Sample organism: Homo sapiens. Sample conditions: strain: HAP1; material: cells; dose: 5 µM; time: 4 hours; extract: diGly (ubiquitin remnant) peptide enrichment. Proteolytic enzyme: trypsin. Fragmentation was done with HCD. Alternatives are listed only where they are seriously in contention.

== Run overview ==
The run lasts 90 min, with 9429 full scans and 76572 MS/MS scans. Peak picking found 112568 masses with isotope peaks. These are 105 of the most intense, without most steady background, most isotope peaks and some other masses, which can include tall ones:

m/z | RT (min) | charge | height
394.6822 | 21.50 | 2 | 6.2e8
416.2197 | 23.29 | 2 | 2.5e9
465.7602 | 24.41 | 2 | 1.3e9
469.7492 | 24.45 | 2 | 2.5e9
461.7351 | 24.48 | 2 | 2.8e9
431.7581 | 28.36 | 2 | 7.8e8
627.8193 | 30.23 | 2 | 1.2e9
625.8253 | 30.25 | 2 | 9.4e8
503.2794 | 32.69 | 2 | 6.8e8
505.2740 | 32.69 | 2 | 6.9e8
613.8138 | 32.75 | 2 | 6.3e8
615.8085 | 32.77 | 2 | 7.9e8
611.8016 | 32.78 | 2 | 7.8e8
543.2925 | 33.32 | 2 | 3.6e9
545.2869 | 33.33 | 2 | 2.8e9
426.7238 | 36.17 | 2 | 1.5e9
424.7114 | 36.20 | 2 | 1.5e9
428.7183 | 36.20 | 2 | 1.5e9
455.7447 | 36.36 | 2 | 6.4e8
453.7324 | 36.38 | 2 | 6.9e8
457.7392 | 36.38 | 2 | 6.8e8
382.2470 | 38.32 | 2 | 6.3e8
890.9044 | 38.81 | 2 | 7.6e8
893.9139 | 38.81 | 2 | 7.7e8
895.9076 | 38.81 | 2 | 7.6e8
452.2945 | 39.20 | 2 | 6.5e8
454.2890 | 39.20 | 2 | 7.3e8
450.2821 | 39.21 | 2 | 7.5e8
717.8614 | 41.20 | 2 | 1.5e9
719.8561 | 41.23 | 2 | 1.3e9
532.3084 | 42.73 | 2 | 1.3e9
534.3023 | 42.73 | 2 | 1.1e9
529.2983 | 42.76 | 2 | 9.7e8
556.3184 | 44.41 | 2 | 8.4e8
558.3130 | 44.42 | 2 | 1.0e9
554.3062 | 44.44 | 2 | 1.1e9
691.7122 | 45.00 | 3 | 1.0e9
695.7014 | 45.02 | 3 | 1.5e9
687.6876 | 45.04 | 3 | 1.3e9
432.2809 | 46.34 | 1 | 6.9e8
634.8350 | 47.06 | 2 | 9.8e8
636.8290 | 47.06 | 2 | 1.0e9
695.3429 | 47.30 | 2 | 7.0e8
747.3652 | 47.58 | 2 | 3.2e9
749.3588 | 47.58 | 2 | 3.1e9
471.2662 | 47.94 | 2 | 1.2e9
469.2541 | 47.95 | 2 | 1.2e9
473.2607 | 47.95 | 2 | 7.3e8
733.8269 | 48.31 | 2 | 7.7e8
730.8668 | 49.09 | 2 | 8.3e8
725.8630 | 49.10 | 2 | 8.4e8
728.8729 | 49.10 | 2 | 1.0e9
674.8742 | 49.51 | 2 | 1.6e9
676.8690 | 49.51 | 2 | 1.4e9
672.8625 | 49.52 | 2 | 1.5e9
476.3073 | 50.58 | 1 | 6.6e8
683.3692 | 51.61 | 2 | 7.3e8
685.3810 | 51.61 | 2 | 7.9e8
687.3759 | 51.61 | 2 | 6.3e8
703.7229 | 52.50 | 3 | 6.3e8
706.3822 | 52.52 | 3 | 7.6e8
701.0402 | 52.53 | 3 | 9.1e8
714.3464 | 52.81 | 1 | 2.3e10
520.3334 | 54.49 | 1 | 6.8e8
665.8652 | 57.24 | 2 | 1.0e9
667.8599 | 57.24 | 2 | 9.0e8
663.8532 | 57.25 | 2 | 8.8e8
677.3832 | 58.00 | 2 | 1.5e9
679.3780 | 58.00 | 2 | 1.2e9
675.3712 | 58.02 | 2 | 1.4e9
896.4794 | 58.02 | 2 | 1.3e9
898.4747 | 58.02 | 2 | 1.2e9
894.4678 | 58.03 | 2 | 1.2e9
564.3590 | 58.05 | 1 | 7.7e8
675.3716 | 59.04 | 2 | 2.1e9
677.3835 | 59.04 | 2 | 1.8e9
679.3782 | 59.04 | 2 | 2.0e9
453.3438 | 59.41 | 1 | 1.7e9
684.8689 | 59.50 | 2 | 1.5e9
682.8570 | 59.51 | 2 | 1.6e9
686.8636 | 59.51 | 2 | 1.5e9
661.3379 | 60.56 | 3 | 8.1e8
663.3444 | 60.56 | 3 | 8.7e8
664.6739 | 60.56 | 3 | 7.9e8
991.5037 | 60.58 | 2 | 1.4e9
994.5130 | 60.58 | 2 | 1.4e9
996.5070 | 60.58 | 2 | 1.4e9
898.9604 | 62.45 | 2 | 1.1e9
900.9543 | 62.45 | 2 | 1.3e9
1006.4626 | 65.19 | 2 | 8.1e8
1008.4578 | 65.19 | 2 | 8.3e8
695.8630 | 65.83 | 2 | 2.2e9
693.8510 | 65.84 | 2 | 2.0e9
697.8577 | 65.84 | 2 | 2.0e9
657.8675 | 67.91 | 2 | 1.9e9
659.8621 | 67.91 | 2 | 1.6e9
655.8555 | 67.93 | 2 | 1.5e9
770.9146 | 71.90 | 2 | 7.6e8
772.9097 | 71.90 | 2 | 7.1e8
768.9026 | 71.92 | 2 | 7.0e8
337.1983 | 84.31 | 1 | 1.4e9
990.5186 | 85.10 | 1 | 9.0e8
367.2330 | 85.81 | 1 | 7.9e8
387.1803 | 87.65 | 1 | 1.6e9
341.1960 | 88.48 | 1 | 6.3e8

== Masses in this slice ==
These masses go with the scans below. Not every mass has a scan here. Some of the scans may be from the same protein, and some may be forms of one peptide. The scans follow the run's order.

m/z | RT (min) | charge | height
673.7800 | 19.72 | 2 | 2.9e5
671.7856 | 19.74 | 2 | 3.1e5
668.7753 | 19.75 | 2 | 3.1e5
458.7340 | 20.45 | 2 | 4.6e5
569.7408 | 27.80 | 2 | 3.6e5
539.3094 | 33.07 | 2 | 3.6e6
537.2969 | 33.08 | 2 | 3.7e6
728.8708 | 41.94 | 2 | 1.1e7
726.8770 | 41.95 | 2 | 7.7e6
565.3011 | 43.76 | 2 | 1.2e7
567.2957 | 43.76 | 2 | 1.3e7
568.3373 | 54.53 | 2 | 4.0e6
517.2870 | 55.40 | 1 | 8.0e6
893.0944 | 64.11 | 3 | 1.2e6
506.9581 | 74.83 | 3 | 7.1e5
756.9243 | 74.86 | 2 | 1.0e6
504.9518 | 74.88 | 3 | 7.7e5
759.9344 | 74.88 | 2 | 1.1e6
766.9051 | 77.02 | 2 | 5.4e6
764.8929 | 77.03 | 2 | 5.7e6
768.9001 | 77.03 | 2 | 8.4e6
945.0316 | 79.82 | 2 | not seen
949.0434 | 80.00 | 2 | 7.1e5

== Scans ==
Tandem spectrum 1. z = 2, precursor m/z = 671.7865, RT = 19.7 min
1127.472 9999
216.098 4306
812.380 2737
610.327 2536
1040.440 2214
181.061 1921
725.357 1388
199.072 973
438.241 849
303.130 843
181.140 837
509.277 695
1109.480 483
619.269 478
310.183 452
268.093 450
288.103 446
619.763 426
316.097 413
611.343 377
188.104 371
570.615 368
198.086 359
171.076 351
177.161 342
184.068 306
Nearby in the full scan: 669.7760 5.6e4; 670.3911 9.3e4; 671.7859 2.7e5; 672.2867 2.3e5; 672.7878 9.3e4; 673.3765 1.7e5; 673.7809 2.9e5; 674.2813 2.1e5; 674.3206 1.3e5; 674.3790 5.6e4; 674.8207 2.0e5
Best candidate: SQSC[+125.0477]SDTAQER[+6.0201], 90%
From: E3 ubiquitin-protein ligase RNF169 (RNF169, Q8NCN4)
Ions assigned: {"1127.472": "y9", "216.098": "b2", "812.380": "y7", "610.327": "y5", "1040.440": "y8", "725.357": "y6", "199.072": "b2-NH3", "438.241": "y3", "303.130": "b3", "181.140": "y1", "509.277": "y4", "619.269": "y10-H2O(2+)", "310.183": "y2", "288.103": "int. SC[+125.0477]-CO", "619.763": "y10-NH3(2+)", "316.097": "int. SC[+125.0477]", "188.104": "a2", "198.086": "b2-H2O"}

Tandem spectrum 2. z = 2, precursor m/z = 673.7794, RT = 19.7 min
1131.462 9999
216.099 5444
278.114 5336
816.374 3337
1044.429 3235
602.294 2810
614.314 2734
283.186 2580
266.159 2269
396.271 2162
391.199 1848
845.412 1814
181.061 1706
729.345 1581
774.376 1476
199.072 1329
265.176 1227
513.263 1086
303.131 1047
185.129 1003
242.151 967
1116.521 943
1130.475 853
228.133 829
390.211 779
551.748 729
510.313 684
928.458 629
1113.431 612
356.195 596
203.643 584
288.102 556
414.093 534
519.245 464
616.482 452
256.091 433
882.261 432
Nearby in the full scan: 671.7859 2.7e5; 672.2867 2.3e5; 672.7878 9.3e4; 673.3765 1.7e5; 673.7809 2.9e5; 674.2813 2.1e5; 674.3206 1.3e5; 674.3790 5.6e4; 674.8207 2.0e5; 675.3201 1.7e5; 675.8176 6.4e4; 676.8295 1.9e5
Compared with scan 1, the neutral mass is about 3.99 Da heavier. Shared peaks include that scan's b2 and b3. Shifted by that mass: that scan's y1 to 185.129, y4 to 513.263, y5 to 614.314, y6 to 729.345, y7 to 816.374.
Best candidate: SQSC[+125.0477]SDTAQER[+10.0083], 90%
From: E3 ubiquitin-protein ligase RNF169 (RNF169, Q8NCN4)
Ions assigned: {"1131.462": "y9", "216.099": "b2", "816.374": "y7", "1044.429": "y8", "614.314": "y5", "729.345": "y6", "199.072": "b2-NH3", "513.263": "y4", "303.131": "b3", "185.129": "y1"}

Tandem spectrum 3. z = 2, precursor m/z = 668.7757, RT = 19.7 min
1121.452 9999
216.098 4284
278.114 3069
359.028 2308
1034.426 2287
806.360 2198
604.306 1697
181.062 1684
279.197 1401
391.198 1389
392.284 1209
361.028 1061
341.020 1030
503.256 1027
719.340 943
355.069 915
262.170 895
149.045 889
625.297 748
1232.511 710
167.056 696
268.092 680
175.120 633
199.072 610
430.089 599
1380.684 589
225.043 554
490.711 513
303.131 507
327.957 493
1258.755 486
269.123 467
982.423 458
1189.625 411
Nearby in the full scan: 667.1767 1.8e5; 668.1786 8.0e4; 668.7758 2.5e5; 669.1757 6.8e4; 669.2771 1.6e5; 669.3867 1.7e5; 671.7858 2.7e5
Compared with scan 1, the neutral mass is about 6.02 Da lighter. Shared peaks include scan 1's b2 and b3. Moved by the same mass: that scan's y1 to 175.120, y4 to 503.256, y5 to 604.306, y6 to 719.340, y7 to 806.360.
Best candidate: SQSC[+125.0477]SDTAQER, 90%
From: E3 ubiquitin-protein ligase RNF169 (RNF169, Q8NCN4)
Ions assigned: {"1121.452": "y9", "216.098": "b2", "1034.426": "y8", "806.360": "y7", "604.306": "y5", "503.256": "y4", "719.340": "y6", "175.120": "y1", "199.072": "b2-NH3", "303.131": "b3"}

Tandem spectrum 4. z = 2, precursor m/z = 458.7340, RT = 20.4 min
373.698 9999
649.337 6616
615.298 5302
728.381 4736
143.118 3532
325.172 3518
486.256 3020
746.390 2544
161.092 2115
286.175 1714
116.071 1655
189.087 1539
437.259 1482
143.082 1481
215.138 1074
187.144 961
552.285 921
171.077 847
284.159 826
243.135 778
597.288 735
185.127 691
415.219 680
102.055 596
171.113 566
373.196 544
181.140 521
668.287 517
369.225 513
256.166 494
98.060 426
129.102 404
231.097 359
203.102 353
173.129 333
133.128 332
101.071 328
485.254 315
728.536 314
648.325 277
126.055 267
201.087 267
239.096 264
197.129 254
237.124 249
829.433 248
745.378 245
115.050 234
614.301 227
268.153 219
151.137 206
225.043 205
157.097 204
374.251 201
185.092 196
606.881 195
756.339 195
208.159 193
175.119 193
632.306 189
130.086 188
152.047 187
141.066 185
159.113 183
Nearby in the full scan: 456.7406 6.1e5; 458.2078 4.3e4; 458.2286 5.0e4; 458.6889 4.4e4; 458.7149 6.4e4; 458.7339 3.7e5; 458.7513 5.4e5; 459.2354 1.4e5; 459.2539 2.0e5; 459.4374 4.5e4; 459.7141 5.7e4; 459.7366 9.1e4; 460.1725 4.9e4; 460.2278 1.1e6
Best candidate: STLEAETR[Label:13C(6)15N(4)], 99%
From: Desmoplakin (DSP, P15924)
Ions assigned: {"615.298": "y5", "728.381": "y6", "486.256": "y4", "161.092": "a2", "286.175": "y2", "189.087": "b2", "171.077": "b2-H2O", "284.159": "b3-H2O", "597.288": "y5-H2O", "185.127": "y1", "415.219": "y3", "102.055": "imm. E", "829.433": "y7"}

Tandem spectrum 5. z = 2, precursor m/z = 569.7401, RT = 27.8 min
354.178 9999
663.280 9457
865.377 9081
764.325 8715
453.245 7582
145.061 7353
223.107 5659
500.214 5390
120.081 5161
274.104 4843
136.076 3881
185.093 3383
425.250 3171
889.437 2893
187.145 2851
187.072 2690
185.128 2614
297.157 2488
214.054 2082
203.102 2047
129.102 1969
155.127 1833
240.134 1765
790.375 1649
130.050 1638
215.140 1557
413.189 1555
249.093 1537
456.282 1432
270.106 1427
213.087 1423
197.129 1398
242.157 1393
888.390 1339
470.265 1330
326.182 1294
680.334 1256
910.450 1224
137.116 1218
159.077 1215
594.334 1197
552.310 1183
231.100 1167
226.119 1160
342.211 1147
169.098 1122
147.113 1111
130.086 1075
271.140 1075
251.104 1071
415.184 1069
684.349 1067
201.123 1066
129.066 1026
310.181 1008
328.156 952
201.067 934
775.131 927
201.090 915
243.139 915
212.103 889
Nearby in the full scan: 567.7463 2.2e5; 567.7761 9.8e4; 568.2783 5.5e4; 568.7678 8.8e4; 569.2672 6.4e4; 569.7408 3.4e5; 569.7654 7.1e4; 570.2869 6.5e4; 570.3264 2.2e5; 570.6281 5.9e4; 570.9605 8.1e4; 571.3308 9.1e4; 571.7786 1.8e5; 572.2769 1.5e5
Best candidate: SGETTYSC[+125.0477]R[+10.0083], 90%
From: E3 ubiquitin-protein ligase UBR1 (UBR1, Q8IWV7)
Ions assigned: {"663.280": "y4", "865.377": "y6", "764.325": "y5", "145.061": "b2", "500.214": "y3", "274.104": "b3", "136.076": "imm. Y", "185.128": "y1", "413.189": "y2"}

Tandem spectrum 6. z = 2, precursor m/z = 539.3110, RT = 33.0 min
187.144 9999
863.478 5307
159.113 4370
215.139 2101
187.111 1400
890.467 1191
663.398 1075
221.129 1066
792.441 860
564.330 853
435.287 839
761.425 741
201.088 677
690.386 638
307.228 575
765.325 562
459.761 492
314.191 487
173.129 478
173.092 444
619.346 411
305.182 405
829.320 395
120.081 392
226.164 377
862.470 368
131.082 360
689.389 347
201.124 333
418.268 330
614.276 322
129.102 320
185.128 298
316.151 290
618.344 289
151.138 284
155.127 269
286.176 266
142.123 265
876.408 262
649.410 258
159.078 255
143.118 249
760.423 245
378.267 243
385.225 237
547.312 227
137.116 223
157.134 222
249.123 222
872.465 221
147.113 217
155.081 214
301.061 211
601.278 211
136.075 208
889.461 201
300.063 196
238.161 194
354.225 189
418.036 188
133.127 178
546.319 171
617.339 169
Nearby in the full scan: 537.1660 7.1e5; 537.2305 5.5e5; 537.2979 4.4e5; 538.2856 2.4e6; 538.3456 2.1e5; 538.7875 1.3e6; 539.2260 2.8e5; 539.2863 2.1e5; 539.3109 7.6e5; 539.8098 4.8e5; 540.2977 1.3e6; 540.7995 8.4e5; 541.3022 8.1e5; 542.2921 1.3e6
Best candidate: TIAEVEGAGVK[Label:2H(4)], 99%
From: Arrestin domain-containing protein 1 (ARRDC1, Q8N5I2)
Ions assigned: {"187.144": "a2", "863.478": "y9", "215.139": "b2", "663.398": "y7", "792.441": "y8", "564.330": "y6", "435.287": "y5", "201.088": "int. AE", "307.228": "y3", "173.092": "int. AE-CO", "185.128": "int. IA", "151.138": "y1", "286.176": "b3", "378.267": "y4", "157.134": "int. IA-CO", "133.127": "y1-H2O", "546.319": "y6-H2O"}

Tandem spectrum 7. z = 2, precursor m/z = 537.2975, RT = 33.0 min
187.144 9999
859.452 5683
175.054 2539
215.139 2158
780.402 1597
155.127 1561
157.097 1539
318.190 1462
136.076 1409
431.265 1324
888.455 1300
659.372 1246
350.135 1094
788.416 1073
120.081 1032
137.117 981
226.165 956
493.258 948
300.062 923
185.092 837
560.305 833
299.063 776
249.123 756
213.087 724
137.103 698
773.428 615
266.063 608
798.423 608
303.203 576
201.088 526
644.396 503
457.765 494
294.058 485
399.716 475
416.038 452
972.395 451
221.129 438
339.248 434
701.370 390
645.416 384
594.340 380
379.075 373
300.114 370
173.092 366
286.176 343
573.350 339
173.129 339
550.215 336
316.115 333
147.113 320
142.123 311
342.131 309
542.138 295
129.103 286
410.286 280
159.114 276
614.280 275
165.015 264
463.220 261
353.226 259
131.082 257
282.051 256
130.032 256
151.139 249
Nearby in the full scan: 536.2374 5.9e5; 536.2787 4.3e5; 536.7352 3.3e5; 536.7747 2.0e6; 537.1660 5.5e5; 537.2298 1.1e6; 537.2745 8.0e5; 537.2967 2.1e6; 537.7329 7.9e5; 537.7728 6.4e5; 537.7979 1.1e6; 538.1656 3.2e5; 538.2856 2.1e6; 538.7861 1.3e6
Against scan 6, this peptide measures about 4.03 Da lighter. The peaks in common include that scan's b2 and b3. Shifted by that mass: scan 6's y1 to 147.113, y3 to 303.203, y5 to 431.265, y6 to 560.305, y7 to 659.372.
Best candidate: TIAEVEGAGVK, 99%
From: Arrestin domain-containing protein 1 (ARRDC1, Q8N5I2)
Ions assigned: {"187.144": "a2", "859.452": "y9", "215.139": "b2", "157.097": "int. GV", "431.265": "y5", "659.372": "y7", "788.416": "y8", "560.305": "y6", "303.203": "y3", "201.088": "int. AE", "173.092": "int. AE-CO", "286.176": "b3", "147.113": "y1", "129.103": "y1-H2O"}

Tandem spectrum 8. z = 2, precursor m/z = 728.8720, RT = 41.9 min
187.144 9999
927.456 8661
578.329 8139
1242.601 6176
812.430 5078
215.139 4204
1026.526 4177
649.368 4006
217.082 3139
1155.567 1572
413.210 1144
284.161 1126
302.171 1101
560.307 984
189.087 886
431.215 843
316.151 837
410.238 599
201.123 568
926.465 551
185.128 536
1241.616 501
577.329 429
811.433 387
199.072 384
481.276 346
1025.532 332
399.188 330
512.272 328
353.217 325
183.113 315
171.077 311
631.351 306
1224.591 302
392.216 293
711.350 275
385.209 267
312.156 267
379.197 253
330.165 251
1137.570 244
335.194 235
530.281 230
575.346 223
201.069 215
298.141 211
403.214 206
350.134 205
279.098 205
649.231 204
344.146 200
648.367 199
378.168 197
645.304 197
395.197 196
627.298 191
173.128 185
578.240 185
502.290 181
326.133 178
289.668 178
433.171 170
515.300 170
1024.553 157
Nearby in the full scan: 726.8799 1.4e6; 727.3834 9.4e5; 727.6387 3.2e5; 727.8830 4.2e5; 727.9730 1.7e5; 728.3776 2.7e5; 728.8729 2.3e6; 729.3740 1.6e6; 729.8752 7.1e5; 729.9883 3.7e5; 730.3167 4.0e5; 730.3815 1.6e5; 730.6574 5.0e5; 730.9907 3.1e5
Best candidate: TLSEVDYAPAGPAR[Label:13C(6)15N(4)], 99%
From: Phosphatidylinositol 3,4,5-trisphosphate 5-phosphatase 2 (INPPL1, O15357)
Ions assigned: {"187.144": "a2", "927.456": "y9", "578.329": "y6", "1242.601": "y12", "812.430": "y8", "215.139": "b2", "1026.526": "y10", "649.368": "y7", "217.082": "int. SE", "1155.567": "y11", "284.161": "b3-H2O", "302.171": "b3", "189.087": "int. SE-CO", "431.215": "b4", "316.151": "int. SEV", "410.238": "y4", "201.123": "int. LS", "185.128": "y1", "199.072": "int. SE-H2O", "481.276": "y5", "512.272": "b5-H2O", "353.217": "y3", "183.113": "int. LS-H2O", "1224.591": "y12-H2O", "312.156": "int. LSE-H2O", "330.165": "int. LSE", "530.281": "b5", "298.141": "int. SEV-H2O", "350.134": "int. DYA", "279.098": "int. DY", "344.146": "int. EVD", "378.168": "int. VDY", "645.304": "b6", "627.298": "b6-H2O", "173.128": "int. LS-CO", "502.290": "a5", "326.133": "int. EVD-H2O"}

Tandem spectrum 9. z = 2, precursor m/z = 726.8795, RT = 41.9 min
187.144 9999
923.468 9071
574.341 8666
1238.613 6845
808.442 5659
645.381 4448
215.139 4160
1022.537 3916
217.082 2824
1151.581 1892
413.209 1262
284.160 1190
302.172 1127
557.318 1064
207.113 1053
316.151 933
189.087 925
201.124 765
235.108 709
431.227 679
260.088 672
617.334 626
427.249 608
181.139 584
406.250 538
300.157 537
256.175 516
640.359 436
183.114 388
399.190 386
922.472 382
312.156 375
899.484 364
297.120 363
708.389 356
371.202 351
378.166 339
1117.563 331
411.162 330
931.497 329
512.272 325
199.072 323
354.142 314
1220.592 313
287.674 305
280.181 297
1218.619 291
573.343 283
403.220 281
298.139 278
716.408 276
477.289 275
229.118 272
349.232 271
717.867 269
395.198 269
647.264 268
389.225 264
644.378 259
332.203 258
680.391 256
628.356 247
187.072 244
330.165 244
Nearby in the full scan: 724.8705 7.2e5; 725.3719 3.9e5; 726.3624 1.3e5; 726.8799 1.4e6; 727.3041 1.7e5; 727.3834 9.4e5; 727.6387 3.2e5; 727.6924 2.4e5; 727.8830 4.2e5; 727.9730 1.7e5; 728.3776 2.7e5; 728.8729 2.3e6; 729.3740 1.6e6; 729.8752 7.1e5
Relative to scan 8, the neutral mass is about 3.98 Da lighter. Shared peaks include scan 8's b2 and b3. Moved by the same mass: that scan's y1 to 181.139, y3 to 349.232, y4 to 406.250, y5 to 477.289, y6 to 574.341.
Best candidate: TLSEVDYAPAGPAR[Label:13C(6)], 99%
From: Phosphatidylinositol 3,4,5-trisphosphate 5-phosphatase 2 (INPPL1, O15357)
Ions assigned: {"187.144": "a2", "923.468": "y9", "574.341": "y6", "1238.613": "y12", "808.442": "y8", "645.381": "y7", "215.139": "b2", "1022.537": "y10", "217.082": "int. SE", "1151.581": "y11", "284.160": "b3-H2O", "302.172": "b3", "557.318": "y6-NH3", "207.113": "int. YA-CO", "316.151": "int. SEV", "189.087": "int. SE-CO", "201.124": "int. LS", "235.108": "int. YA", "181.139": "y1", "406.250": "y4", "183.114": "int. LS-H2O", "312.156": "int. LSE-H2O", "378.166": "int. VDY", "512.272": "b5-H2O", "199.072": "int. SE-H2O", "1220.592": "y12-H2O", "298.139": "int. SEV-H2O", "477.289": "y5", "229.118": "int. EV", "349.232": "y3", "717.867": "p-H2O(2+)", "389.225": "y4-NH3", "332.203": "y3-NH3", "628.356": "y7-NH3", "330.165": "int. LSE"}

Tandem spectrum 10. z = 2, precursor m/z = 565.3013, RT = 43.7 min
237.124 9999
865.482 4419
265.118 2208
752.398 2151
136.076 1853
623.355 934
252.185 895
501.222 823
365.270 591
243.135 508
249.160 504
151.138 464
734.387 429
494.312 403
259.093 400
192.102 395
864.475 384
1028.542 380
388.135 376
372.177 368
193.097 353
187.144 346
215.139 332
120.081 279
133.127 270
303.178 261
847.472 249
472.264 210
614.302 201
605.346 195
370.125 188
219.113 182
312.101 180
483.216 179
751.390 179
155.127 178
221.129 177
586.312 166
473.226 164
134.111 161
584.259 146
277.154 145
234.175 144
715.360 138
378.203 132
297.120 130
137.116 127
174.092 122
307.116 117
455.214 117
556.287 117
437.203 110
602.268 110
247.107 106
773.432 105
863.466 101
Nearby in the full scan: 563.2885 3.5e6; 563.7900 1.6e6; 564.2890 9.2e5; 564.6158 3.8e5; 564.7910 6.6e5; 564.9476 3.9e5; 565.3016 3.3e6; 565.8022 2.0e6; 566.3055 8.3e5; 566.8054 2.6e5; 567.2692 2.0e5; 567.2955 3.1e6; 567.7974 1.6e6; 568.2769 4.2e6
Best candidate: TYLEEELTK[Label:2H(4)], 99%
From: Inositol-trisphosphate 3-kinase A (ITPKA, P23677) (or a close relative)
Ions assigned: {"237.124": "a2", "865.482": "y7", "265.118": "b2", "752.398": "y6", "136.076": "imm. Y", "623.355": "y5", "252.185": "y2", "501.222": "int. LEEE", "365.270": "y3", "243.135": "int. LE", "249.160": "int. YL-CO", "151.138": "y1", "734.387": "y6-H2O", "494.312": "y4", "259.093": "int. EE", "1028.542": "y8", "388.135": "int. EEE", "372.177": "int. LEE", "187.144": "int. LT-CO", "215.139": "int. LT", "133.127": "y1-H2O", "303.178": "y5-H2O(2+)", "847.472": "y7-H2O", "605.346": "y5-H2O", "370.125": "int. EEE-H2O", "473.226": "int. EELT", "134.111": "y1-NH3", "277.154": "int. YL", "234.175": "y2-H2O", "378.203": "b3", "247.107": "b2-H2O"}

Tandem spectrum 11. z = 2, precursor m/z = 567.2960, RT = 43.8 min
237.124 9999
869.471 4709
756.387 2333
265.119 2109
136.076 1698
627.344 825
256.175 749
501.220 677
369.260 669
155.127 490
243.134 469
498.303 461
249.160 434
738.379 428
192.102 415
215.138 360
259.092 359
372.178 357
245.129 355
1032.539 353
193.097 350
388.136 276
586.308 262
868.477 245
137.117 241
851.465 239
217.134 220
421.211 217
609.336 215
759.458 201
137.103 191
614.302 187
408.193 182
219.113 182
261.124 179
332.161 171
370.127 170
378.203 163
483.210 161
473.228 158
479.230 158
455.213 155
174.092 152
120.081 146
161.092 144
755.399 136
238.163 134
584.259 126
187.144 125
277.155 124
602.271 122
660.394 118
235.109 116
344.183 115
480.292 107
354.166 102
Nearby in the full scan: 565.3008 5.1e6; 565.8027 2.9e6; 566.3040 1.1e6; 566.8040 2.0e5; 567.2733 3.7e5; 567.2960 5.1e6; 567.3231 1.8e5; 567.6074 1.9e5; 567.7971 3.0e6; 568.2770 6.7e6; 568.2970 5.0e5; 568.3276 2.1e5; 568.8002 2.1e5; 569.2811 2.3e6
Compared with scan 10, this peptide measures about 3.99 Da heavier. The peaks in common include scan 10's b2 and b3. Moved by the same mass: that scan's y1 to 155.127, y2 to 256.175, y3 to 369.260, y4 to 498.303, y5 to 627.344.
Best candidate: TYLEEELTK[Label:13C(6)15N(2)], 99%
From: Inositol-trisphosphate 3-kinase A (ITPKA, P23677) (or a close relative)
Ions assigned: {"237.124": "a2", "869.471": "y7", "756.387": "y6", "265.119": "b2", "136.076": "imm. Y", "627.344": "y5", "256.175": "y2", "501.220": "int. LEEE", "369.260": "y3", "155.127": "y1", "243.134": "int. LE", "498.303": "y4", "249.160": "int. YL-CO", "738.379": "y6-H2O", "215.138": "int. LT", "259.092": "int. EE", "372.178": "int. LEE", "1032.539": "y8", "388.136": "int. EEE", "137.117": "y1-H2O", "851.465": "y7-H2O", "609.336": "y5-H2O", "370.127": "int. EEE-H2O", "378.203": "b3", "473.228": "int. EELT", "238.163": "y2-H2O", "187.144": "int. LT-CO", "277.155": "int. YL", "344.183": "int. ELT", "480.292": "y4-H2O", "354.166": "int. LEE-H2O"}

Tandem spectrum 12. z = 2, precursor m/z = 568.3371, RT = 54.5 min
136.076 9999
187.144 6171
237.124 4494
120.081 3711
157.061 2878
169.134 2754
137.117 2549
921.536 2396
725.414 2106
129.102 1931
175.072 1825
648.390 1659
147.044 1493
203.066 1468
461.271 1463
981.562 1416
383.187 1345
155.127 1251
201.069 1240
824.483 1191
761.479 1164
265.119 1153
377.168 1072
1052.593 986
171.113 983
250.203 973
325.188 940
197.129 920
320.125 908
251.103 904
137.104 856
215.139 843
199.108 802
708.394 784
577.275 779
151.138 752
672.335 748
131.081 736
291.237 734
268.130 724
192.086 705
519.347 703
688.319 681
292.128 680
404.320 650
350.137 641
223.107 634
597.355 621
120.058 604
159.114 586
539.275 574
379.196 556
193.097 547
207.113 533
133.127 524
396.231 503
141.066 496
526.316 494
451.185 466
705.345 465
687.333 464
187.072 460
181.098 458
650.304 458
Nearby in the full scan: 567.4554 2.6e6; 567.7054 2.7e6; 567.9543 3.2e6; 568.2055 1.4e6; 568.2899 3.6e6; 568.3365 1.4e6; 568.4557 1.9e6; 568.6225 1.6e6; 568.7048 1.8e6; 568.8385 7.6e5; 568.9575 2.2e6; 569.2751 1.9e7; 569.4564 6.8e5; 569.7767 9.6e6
Best candidate: TIPVQAFEVK[Label:2H(4)], 99%
From: Phosphatidylinositol 3,4,5-trisphosphate 5-phosphatase 2 (INPPL1, O15357)
Ions assigned: {"187.144": "a2", "120.081": "imm. F", "921.536": "y8", "725.414": "y6", "461.271": "y8(2+)", "824.483": "y7", "250.203": "y2", "325.188": "int. PVQ", "197.129": "b2-H2O", "215.139": "b2", "151.138": "y1", "672.335": "int. PVQAFE", "597.355": "y5", "133.127": "y1-H2O", "526.316": "y4"}

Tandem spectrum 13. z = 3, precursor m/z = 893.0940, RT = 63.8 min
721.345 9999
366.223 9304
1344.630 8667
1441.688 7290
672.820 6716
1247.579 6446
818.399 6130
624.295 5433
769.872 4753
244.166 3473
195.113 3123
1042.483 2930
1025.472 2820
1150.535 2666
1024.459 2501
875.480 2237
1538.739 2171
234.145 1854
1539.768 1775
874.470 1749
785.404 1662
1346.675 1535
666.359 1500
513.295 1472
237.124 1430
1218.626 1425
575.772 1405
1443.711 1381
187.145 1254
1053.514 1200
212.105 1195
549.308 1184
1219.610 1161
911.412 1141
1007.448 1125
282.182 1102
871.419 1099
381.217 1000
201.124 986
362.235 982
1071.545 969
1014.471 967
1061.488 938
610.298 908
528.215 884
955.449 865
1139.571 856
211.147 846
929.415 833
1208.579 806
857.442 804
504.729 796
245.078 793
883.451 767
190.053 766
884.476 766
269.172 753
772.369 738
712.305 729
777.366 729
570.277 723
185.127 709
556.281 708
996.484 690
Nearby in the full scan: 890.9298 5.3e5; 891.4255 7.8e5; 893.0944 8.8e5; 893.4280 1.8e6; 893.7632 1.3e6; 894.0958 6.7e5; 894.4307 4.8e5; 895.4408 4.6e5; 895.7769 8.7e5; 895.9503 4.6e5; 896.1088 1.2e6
Best candidate: QENK[+114.0429]DEALPPPPPPEFC[+125.0477]PAFSK, 90%
From: E3 ubiquitin-protein ligase UBR1 (UBR1, Q8IWV7)
Ions assigned: {"721.345": "y12(2+)", "1344.630": "y11", "1441.688": "y12", "672.820": "y11(2+)", "1247.579": "y10", "818.399": "y14(2+)", "624.295": "y10(2+)", "769.872": "y13(2+)", "195.113": "int. PP", "1042.483": "b8", "1025.472": "b8-NH3", "1150.535": "y9", "1024.459": "b8-H2O", "1538.739": "y13", "234.145": "y2", "575.772": "y9(2+)", "549.308": "y5", "282.182": "int. ALP", "381.217": "y3", "211.147": "int. LP", "245.078": "int. DE", "777.366": "y6", "570.277": "b9(2+)", "185.127": "int. AL"}

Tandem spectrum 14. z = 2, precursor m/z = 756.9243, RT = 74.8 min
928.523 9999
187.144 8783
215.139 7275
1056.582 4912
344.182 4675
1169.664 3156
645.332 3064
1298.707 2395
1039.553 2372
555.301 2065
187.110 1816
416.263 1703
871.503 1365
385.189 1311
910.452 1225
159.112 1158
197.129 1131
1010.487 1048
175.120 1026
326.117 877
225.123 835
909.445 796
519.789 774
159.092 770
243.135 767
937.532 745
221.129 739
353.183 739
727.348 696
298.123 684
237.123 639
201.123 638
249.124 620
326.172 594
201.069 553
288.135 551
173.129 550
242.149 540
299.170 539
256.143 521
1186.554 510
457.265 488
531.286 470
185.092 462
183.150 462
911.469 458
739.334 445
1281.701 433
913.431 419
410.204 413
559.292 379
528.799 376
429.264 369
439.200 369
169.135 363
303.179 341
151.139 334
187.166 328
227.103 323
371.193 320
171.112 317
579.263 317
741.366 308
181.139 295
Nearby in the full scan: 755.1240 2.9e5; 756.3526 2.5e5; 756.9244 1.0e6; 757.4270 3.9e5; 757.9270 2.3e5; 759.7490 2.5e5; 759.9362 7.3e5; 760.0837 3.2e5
Best candidate: TLELQGLINDLQR, 99%
From: Desmoplakin (DSP, P15924)
Ions assigned: {"928.523": "y8", "187.144": "a2", "215.139": "b2", "1056.582": "y9", "344.182": "b3", "1169.664": "y10", "645.332": "y5", "1298.707": "y11", "1039.553": "y9-NH3", "416.263": "y3", "871.503": "y7", "197.129": "b2-H2O", "175.120": "y1", "225.123": "int. LE-H2O", "519.789": "y9-H2O(2+)", "243.135": "int. LE", "353.183": "int. ELQ-H2O", "326.172": "b3-H2O", "242.149": "int. LQ", "299.170": "int. LQG", "457.265": "b4", "531.286": "y4", "528.799": "y9(2+)", "303.179": "y2", "371.193": "int. ELQ", "171.112": "int. GL"}

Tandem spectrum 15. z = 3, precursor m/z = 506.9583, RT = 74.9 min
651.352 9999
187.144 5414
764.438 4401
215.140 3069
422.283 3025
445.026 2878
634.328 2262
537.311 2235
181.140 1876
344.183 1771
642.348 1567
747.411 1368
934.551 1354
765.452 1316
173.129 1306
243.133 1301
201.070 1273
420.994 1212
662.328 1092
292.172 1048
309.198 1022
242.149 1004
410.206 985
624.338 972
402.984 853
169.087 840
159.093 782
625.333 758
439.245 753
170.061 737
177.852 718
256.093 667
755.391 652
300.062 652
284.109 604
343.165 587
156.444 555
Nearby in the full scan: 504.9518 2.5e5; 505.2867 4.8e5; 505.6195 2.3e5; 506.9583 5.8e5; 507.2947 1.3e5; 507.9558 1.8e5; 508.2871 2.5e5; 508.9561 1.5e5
Relative to scan 14, this peptide measures about 6.02 Da heavier. Shared peaks include that scan's b2 and b3. Shifted by that mass: scan 14's y1 to 181.140, y2 to 309.198, y3 to 422.283, y4 to 537.311, y5 to 651.352.
Best candidate: TLELQGLINDLQR[Label:13C(6)], 99%
From: Desmoplakin (DSP, P15924)
Ions assigned: {"651.352": "y5", "187.144": "a2", "764.438": "y6", "215.140": "b2", "422.283": "y3", "634.328": "y5-NH3", "537.311": "y4", "181.140": "y1", "344.183": "b3", "642.348": "b6", "747.411": "y6-NH3", "934.551": "y8", "243.133": "int. LE", "292.172": "y2-NH3", "309.198": "y2", "242.149": "int. LQ", "624.338": "b6-H2O", "343.165": "int. IND"}

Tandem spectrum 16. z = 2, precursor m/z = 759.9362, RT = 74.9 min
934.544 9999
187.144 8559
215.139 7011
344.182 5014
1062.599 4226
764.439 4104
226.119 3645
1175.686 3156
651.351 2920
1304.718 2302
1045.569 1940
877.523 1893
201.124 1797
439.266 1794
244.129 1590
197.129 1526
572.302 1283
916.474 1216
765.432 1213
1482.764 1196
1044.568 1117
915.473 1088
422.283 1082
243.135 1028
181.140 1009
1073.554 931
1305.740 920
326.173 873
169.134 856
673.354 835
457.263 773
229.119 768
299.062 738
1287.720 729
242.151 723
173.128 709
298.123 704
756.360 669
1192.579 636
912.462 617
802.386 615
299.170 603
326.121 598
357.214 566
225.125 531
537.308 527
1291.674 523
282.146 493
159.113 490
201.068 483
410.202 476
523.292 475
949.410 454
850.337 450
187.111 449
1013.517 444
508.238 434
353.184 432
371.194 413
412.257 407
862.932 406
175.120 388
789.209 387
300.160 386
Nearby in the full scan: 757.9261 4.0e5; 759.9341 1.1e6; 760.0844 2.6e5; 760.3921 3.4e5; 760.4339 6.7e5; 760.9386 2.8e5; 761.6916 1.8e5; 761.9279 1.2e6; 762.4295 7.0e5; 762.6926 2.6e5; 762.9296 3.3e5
Same neutral mass as scan 15, in a different charge state and at about the same time. Shared peaks include scan 15's b2, b3, y1, y3, y4, y5, y6 and y8.
Best candidate: TLELQGLINDLQR[Label:13C(6)], 99%
From: Desmoplakin (DSP, P15924)
Ions assigned: {"934.544": "y8", "187.144": "a2", "215.139": "b2", "344.182": "b3", "1062.599": "y9", "764.439": "y6", "1175.686": "y10", "651.351": "y5", "1304.718": "y11", "1045.569": "y9-NH3", "877.523": "y7", "201.124": "int. DL-CO", "439.266": "y7(2+)", "197.129": "b2-H2O", "422.283": "y3", "243.135": "int. LE", "181.140": "y1", "326.173": "b3-H2O", "457.263": "b4", "229.119": "int. DL", "242.151": "int. LQ", "299.170": "int. LQG", "225.125": "int. LE-H2O", "537.308": "y4", "523.292": "y9-NH3(2+)", "353.184": "int. ELQ-H2O", "371.194": "int. ELQ", "412.257": "int. LQGL"}

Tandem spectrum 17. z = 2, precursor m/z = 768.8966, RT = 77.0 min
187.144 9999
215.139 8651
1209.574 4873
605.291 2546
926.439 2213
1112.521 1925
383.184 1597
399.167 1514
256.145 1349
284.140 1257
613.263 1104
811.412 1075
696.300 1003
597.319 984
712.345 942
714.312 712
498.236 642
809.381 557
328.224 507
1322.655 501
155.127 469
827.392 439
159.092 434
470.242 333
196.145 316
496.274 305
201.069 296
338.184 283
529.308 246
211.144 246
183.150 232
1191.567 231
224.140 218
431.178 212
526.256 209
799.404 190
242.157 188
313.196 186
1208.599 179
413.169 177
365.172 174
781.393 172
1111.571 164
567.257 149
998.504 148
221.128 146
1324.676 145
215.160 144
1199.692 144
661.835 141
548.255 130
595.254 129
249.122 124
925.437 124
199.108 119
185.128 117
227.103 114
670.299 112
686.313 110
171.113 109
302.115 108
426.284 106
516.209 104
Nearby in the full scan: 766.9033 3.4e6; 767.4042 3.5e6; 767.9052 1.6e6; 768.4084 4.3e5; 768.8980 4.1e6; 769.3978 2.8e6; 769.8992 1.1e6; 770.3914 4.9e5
Best candidate: TIIPWDVDTIC[+125.0477]K[+8.0142], 90%
From: 2-oxoisovalerate dehydrogenase subunit beta, mitochondrial (BCKDHB, P21953)
Ions assigned: {"187.144": "a2", "215.139": "b2", "1209.574": "y9", "605.291": "y9(2+)", "926.439": "y7", "1112.521": "y8", "383.184": "y2", "399.167": "int. PWD", "256.145": "int. PW-CO", "284.140": "int. PW", "613.263": "int. PWDVD", "811.412": "y6", "597.319": "y4", "712.345": "y5", "714.312": "int. PWDVDT", "498.236": "int. PWDV", "328.224": "b3", "1322.655": "y10", "155.127": "y1", "159.092": "imm. W", "496.274": "y3", "211.144": "int. IP", "183.150": "int. IP-CO", "1191.567": "y9-H2O", "431.178": "int. DVDT", "365.172": "y2-H2O", "661.835": "y10(2+)", "548.255": "y8-NH3(2+)", "302.115": "int. WD", "516.209": "int. WDVD"}

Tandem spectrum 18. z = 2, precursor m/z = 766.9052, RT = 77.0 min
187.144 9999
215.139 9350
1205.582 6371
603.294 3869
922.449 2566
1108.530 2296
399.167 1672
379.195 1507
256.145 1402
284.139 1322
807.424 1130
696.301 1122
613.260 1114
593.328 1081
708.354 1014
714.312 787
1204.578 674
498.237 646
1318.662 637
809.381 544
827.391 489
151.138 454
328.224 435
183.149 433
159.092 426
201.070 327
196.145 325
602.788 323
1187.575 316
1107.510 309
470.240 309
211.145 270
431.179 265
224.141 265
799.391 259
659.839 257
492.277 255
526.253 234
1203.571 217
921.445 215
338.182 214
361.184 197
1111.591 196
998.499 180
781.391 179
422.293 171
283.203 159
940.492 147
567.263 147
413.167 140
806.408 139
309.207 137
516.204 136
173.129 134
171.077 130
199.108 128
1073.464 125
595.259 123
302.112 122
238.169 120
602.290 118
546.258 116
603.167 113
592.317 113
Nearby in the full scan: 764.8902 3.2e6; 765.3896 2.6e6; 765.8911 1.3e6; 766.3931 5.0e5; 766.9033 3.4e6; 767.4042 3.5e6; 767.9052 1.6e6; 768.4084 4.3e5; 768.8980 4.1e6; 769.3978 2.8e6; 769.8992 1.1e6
Relative to scan 17, this peptide measures about 3.98 Da lighter. Recurring here: that scan's b2 and b3. Shifted by that mass: that scan's y2 to 379.195, y4 to 593.328, y5 to 708.354, y6 to 807.424, y7 to 922.449.
Best candidate: TIIPWDVDTIC[+125.0477]K[+4.0251], 90%
From: 2-oxoisovalerate dehydrogenase subunit beta, mitochondrial (BCKDHB, P21953)
Ions assigned: {"187.144": "a2", "215.139": "b2", "1205.582": "y9", "603.294": "y9(2+)", "922.449": "y7", "1108.530": "y8", "399.167": "int. PWD", "379.195": "y2", "256.145": "int. PW-CO", "284.139": "int. PW", "807.424": "y6", "613.260": "int. PWDVD", "593.328": "y4", "708.354": "y5", "714.312": "int. PWDVDT", "498.237": "int. PWDV", "1318.662": "y10", "151.138": "y1", "328.224": "b3", "183.149": "int. IP-CO", "159.092": "imm. W", "1187.575": "y9-H2O", "211.145": "int. IP", "431.179": "int. DVDT", "659.839": "y10(2+)", "492.277": "y3", "361.184": "y2-H2O", "302.112": "int. WD", "546.258": "y8-NH3(2+)"}

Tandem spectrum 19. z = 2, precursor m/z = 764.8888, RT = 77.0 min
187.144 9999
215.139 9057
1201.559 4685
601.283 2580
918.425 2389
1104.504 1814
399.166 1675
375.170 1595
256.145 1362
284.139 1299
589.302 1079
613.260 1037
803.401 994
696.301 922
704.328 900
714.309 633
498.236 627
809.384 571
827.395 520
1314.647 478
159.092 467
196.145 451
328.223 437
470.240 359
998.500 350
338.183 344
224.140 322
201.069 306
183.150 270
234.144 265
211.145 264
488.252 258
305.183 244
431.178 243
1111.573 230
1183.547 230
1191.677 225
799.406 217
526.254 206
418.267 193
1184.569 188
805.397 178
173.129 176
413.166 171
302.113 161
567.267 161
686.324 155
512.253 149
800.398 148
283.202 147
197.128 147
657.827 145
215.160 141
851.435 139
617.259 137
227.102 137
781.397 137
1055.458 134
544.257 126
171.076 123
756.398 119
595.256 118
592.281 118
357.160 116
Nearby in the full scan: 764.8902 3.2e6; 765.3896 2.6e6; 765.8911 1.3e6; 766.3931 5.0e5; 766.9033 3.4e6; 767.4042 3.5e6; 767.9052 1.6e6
Relative to scan 18, this peptide measures about 4.03 Da lighter. Shared peaks include that scan's b2 and b3. Shifted by that mass: that scan's y2 to 375.170, y3 to 488.252, y4 to 589.302, y5 to 704.328, y6 to 803.401.
Best candidate: TIIPWDVDTIC[+125.0477]K, 90%
From: 2-oxoisovalerate dehydrogenase subunit beta, mitochondrial (BCKDHB, P21953)
Ions assigned: {"187.144": "a2", "215.139": "b2", "1201.559": "y9", "601.283": "y9(2+)", "918.425": "y7", "1104.504": "y8", "399.166": "int. PWD", "375.170": "y2", "256.145": "int. PW-CO", "284.139": "int. PW", "589.302": "y4", "613.260": "int. PWDVD", "803.401": "y6", "704.328": "y5", "714.309": "int. PWDVDT", "498.236": "int. PWDV", "1314.647": "y10", "159.092": "imm. W", "328.223": "b3", "183.150": "int. IP-CO", "211.145": "int. IP", "488.252": "y3", "431.178": "int. DVDT", "1183.547": "y9-H2O", "302.113": "int. WD", "686.324": "y5-H2O", "512.253": "int. IPWD", "197.128": "b2-H2O", "657.827": "y10(2+)", "592.281": "y9-H2O(2+)", "357.160": "y2-H2O"}

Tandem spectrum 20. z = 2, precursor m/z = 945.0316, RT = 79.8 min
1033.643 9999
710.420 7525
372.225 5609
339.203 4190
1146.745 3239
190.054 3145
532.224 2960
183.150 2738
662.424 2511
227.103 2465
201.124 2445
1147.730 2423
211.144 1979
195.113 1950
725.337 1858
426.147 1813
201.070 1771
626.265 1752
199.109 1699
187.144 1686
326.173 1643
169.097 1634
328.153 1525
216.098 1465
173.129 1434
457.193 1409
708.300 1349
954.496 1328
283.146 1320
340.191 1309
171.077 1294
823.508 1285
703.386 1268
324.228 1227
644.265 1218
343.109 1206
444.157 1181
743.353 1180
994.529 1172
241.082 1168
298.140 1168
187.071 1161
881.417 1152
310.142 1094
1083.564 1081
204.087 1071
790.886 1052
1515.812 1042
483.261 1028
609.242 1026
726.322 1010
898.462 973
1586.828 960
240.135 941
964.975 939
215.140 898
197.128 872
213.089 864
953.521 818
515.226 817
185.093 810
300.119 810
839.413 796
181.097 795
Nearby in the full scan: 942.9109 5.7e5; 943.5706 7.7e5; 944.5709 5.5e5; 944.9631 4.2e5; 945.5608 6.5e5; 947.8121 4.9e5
Best candidate: SLC[+125.0477]NTVIPIIPLQPQK, 90%
From: E3 ubiquitin-protein ligase UBR1 (UBR1, Q8IWV7)
Ions assigned: {"1033.643": "y9", "710.420": "y6", "372.225": "y3", "339.203": "int. PLQ", "662.424": "int. PIIPLQ", "201.124": "b2", "725.337": "b6-H2O", "426.147": "int. C[+125.0477]NT-H2O", "626.265": "b5-H2O", "173.129": "a2", "823.508": "y7", "324.228": "int. IPI", "644.265": "b5", "444.157": "int. C[+125.0477]NT", "743.353": "b6", "483.261": "y4-NH3", "726.322": "b6-NH3"}

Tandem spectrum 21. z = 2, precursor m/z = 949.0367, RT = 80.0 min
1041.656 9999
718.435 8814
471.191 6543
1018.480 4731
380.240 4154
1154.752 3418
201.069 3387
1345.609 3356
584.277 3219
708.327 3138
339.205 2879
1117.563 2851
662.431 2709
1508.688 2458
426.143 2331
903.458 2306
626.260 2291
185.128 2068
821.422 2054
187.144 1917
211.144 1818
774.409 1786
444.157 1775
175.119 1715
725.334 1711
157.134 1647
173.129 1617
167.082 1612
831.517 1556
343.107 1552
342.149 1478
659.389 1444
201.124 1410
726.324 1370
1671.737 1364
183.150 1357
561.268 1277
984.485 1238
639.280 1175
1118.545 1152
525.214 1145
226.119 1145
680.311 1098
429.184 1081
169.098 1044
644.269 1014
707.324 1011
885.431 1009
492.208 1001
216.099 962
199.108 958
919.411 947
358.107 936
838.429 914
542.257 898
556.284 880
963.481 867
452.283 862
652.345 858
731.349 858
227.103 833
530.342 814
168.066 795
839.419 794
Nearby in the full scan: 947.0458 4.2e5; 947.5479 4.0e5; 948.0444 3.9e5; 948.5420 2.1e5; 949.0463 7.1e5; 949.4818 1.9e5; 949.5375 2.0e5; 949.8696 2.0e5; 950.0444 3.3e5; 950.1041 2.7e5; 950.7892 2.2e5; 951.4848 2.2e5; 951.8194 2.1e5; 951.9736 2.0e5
Compared with scan 20, this peptide measures about 8.01 Da heavier. Shared peaks include scan 20's b2 and b5. Shifted by that mass: scan 20's y3 to 380.240, y6 to 718.435, y7 to 831.517, y9 to 1041.656.
Best candidate: SLC[+125.0477]NTVIPIIPLQPQK[+8.0142], 90%
From: E3 ubiquitin-protein ligase UBR1 (UBR1, Q8IWV7)
Ions assigned: {"1041.656": "y9", "718.435": "y6", "380.240": "y3", "1154.752": "y10", "339.205": "int. PLQ", "426.143": "int. C[+125.0477]NT-H2O", "626.260": "b5-H2O", "444.157": "int. C[+125.0477]NT", "725.334": "b6-H2O", "173.129": "a2", "831.517": "y7", "201.124": "b2", "726.324": "b6-NH3", "525.214": "b4-H2O", "429.184": "b3", "644.269": "b5"}

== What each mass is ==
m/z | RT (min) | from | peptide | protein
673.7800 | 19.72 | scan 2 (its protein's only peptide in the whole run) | SQSC[+125.0477]SDTAQER[+10.0083] | RNF169 (rests on one peptide)
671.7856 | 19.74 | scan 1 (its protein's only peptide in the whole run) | SQSC[+125.0477]SDTAQER[+6.0201] | RNF169 (rests on one peptide)
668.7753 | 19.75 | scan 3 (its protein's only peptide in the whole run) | SQSC[+125.0477]SDTAQER | RNF169 (rests on one peptide)
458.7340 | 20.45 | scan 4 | STLEAETR[Label:13C(6)15N(4)] | DSP
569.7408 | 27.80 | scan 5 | SGETTYSC[+125.0477]R[+10.0083] | UBR1
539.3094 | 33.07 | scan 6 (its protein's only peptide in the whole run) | TIAEVEGAGVK[Label:2H(4)] | ARRDC1 (rests on one peptide)
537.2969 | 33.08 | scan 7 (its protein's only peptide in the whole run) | TIAEVEGAGVK | ARRDC1 (rests on one peptide)
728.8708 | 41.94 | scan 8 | TLSEVDYAPAGPAR[Label:13C(6)15N(4)] | INPPL1
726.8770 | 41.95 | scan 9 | TLSEVDYAPAGPAR[Label:13C(6)] | INPPL1
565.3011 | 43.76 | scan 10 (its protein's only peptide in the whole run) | TYLEEELTK[Label:2H(4)] | ITPKA (or a close relative) (rests on one peptide)
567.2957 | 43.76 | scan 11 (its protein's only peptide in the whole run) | TYLEEELTK[Label:13C(6)15N(2)] | ITPKA (or a close relative) (rests on one peptide)
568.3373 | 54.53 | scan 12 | TIPVQAFEVK[Label:2H(4)] | INPPL1
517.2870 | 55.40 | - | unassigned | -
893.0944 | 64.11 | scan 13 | QENK[+114.0429]DEALPPPPPPEFC[+125.0477]PAFSK | UBR1
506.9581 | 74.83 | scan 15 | TLELQGLINDLQR[Label:13C(6)] | DSP
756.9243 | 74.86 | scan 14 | TLELQGLINDLQR | DSP
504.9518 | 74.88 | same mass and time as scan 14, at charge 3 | TLELQGLINDLQR | DSP
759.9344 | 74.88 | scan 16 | TLELQGLINDLQR[Label:13C(6)] | DSP
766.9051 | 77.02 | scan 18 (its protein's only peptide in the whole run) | TIIPWDVDTIC[+125.0477]K[+4.0251] | BCKDHB (rests on one peptide)
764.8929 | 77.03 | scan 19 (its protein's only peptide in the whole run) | TIIPWDVDTIC[+125.0477]K | BCKDHB (rests on one peptide)
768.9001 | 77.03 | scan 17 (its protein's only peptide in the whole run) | TIIPWDVDTIC[+125.0477]K[+8.0142] | BCKDHB (rests on one peptide)
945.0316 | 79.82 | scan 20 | SLC[+125.0477]NTVIPIIPLQPQK | UBR1
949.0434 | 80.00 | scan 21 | SLC[+125.0477]NTVIPIIPLQPQK[+8.0142] | UBR1

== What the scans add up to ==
- Scans 4, 14, 15 and 16: 2 peptides of Desmoplakin (DSP, P15924). These scans cover residues 1763-1775 and 1841-1848 of its 2871 residues.
- Scans 5, 13, 20 and 21: 3 peptides of E3 ubiquitin-protein ligase UBR1 (UBR1, Q8IWV7). These scans cover residues 105-113, 856-877 and 1202-1217 of its 1749 residues.
- Scans 8, 9 and 12: 2 peptides of Phosphatidylinositol 3,4,5-trisphosphate 5-phosphatase 2 (INPPL1, O15357). These scans cover residues 306-315 and 1129-1142 of its 1258 residues.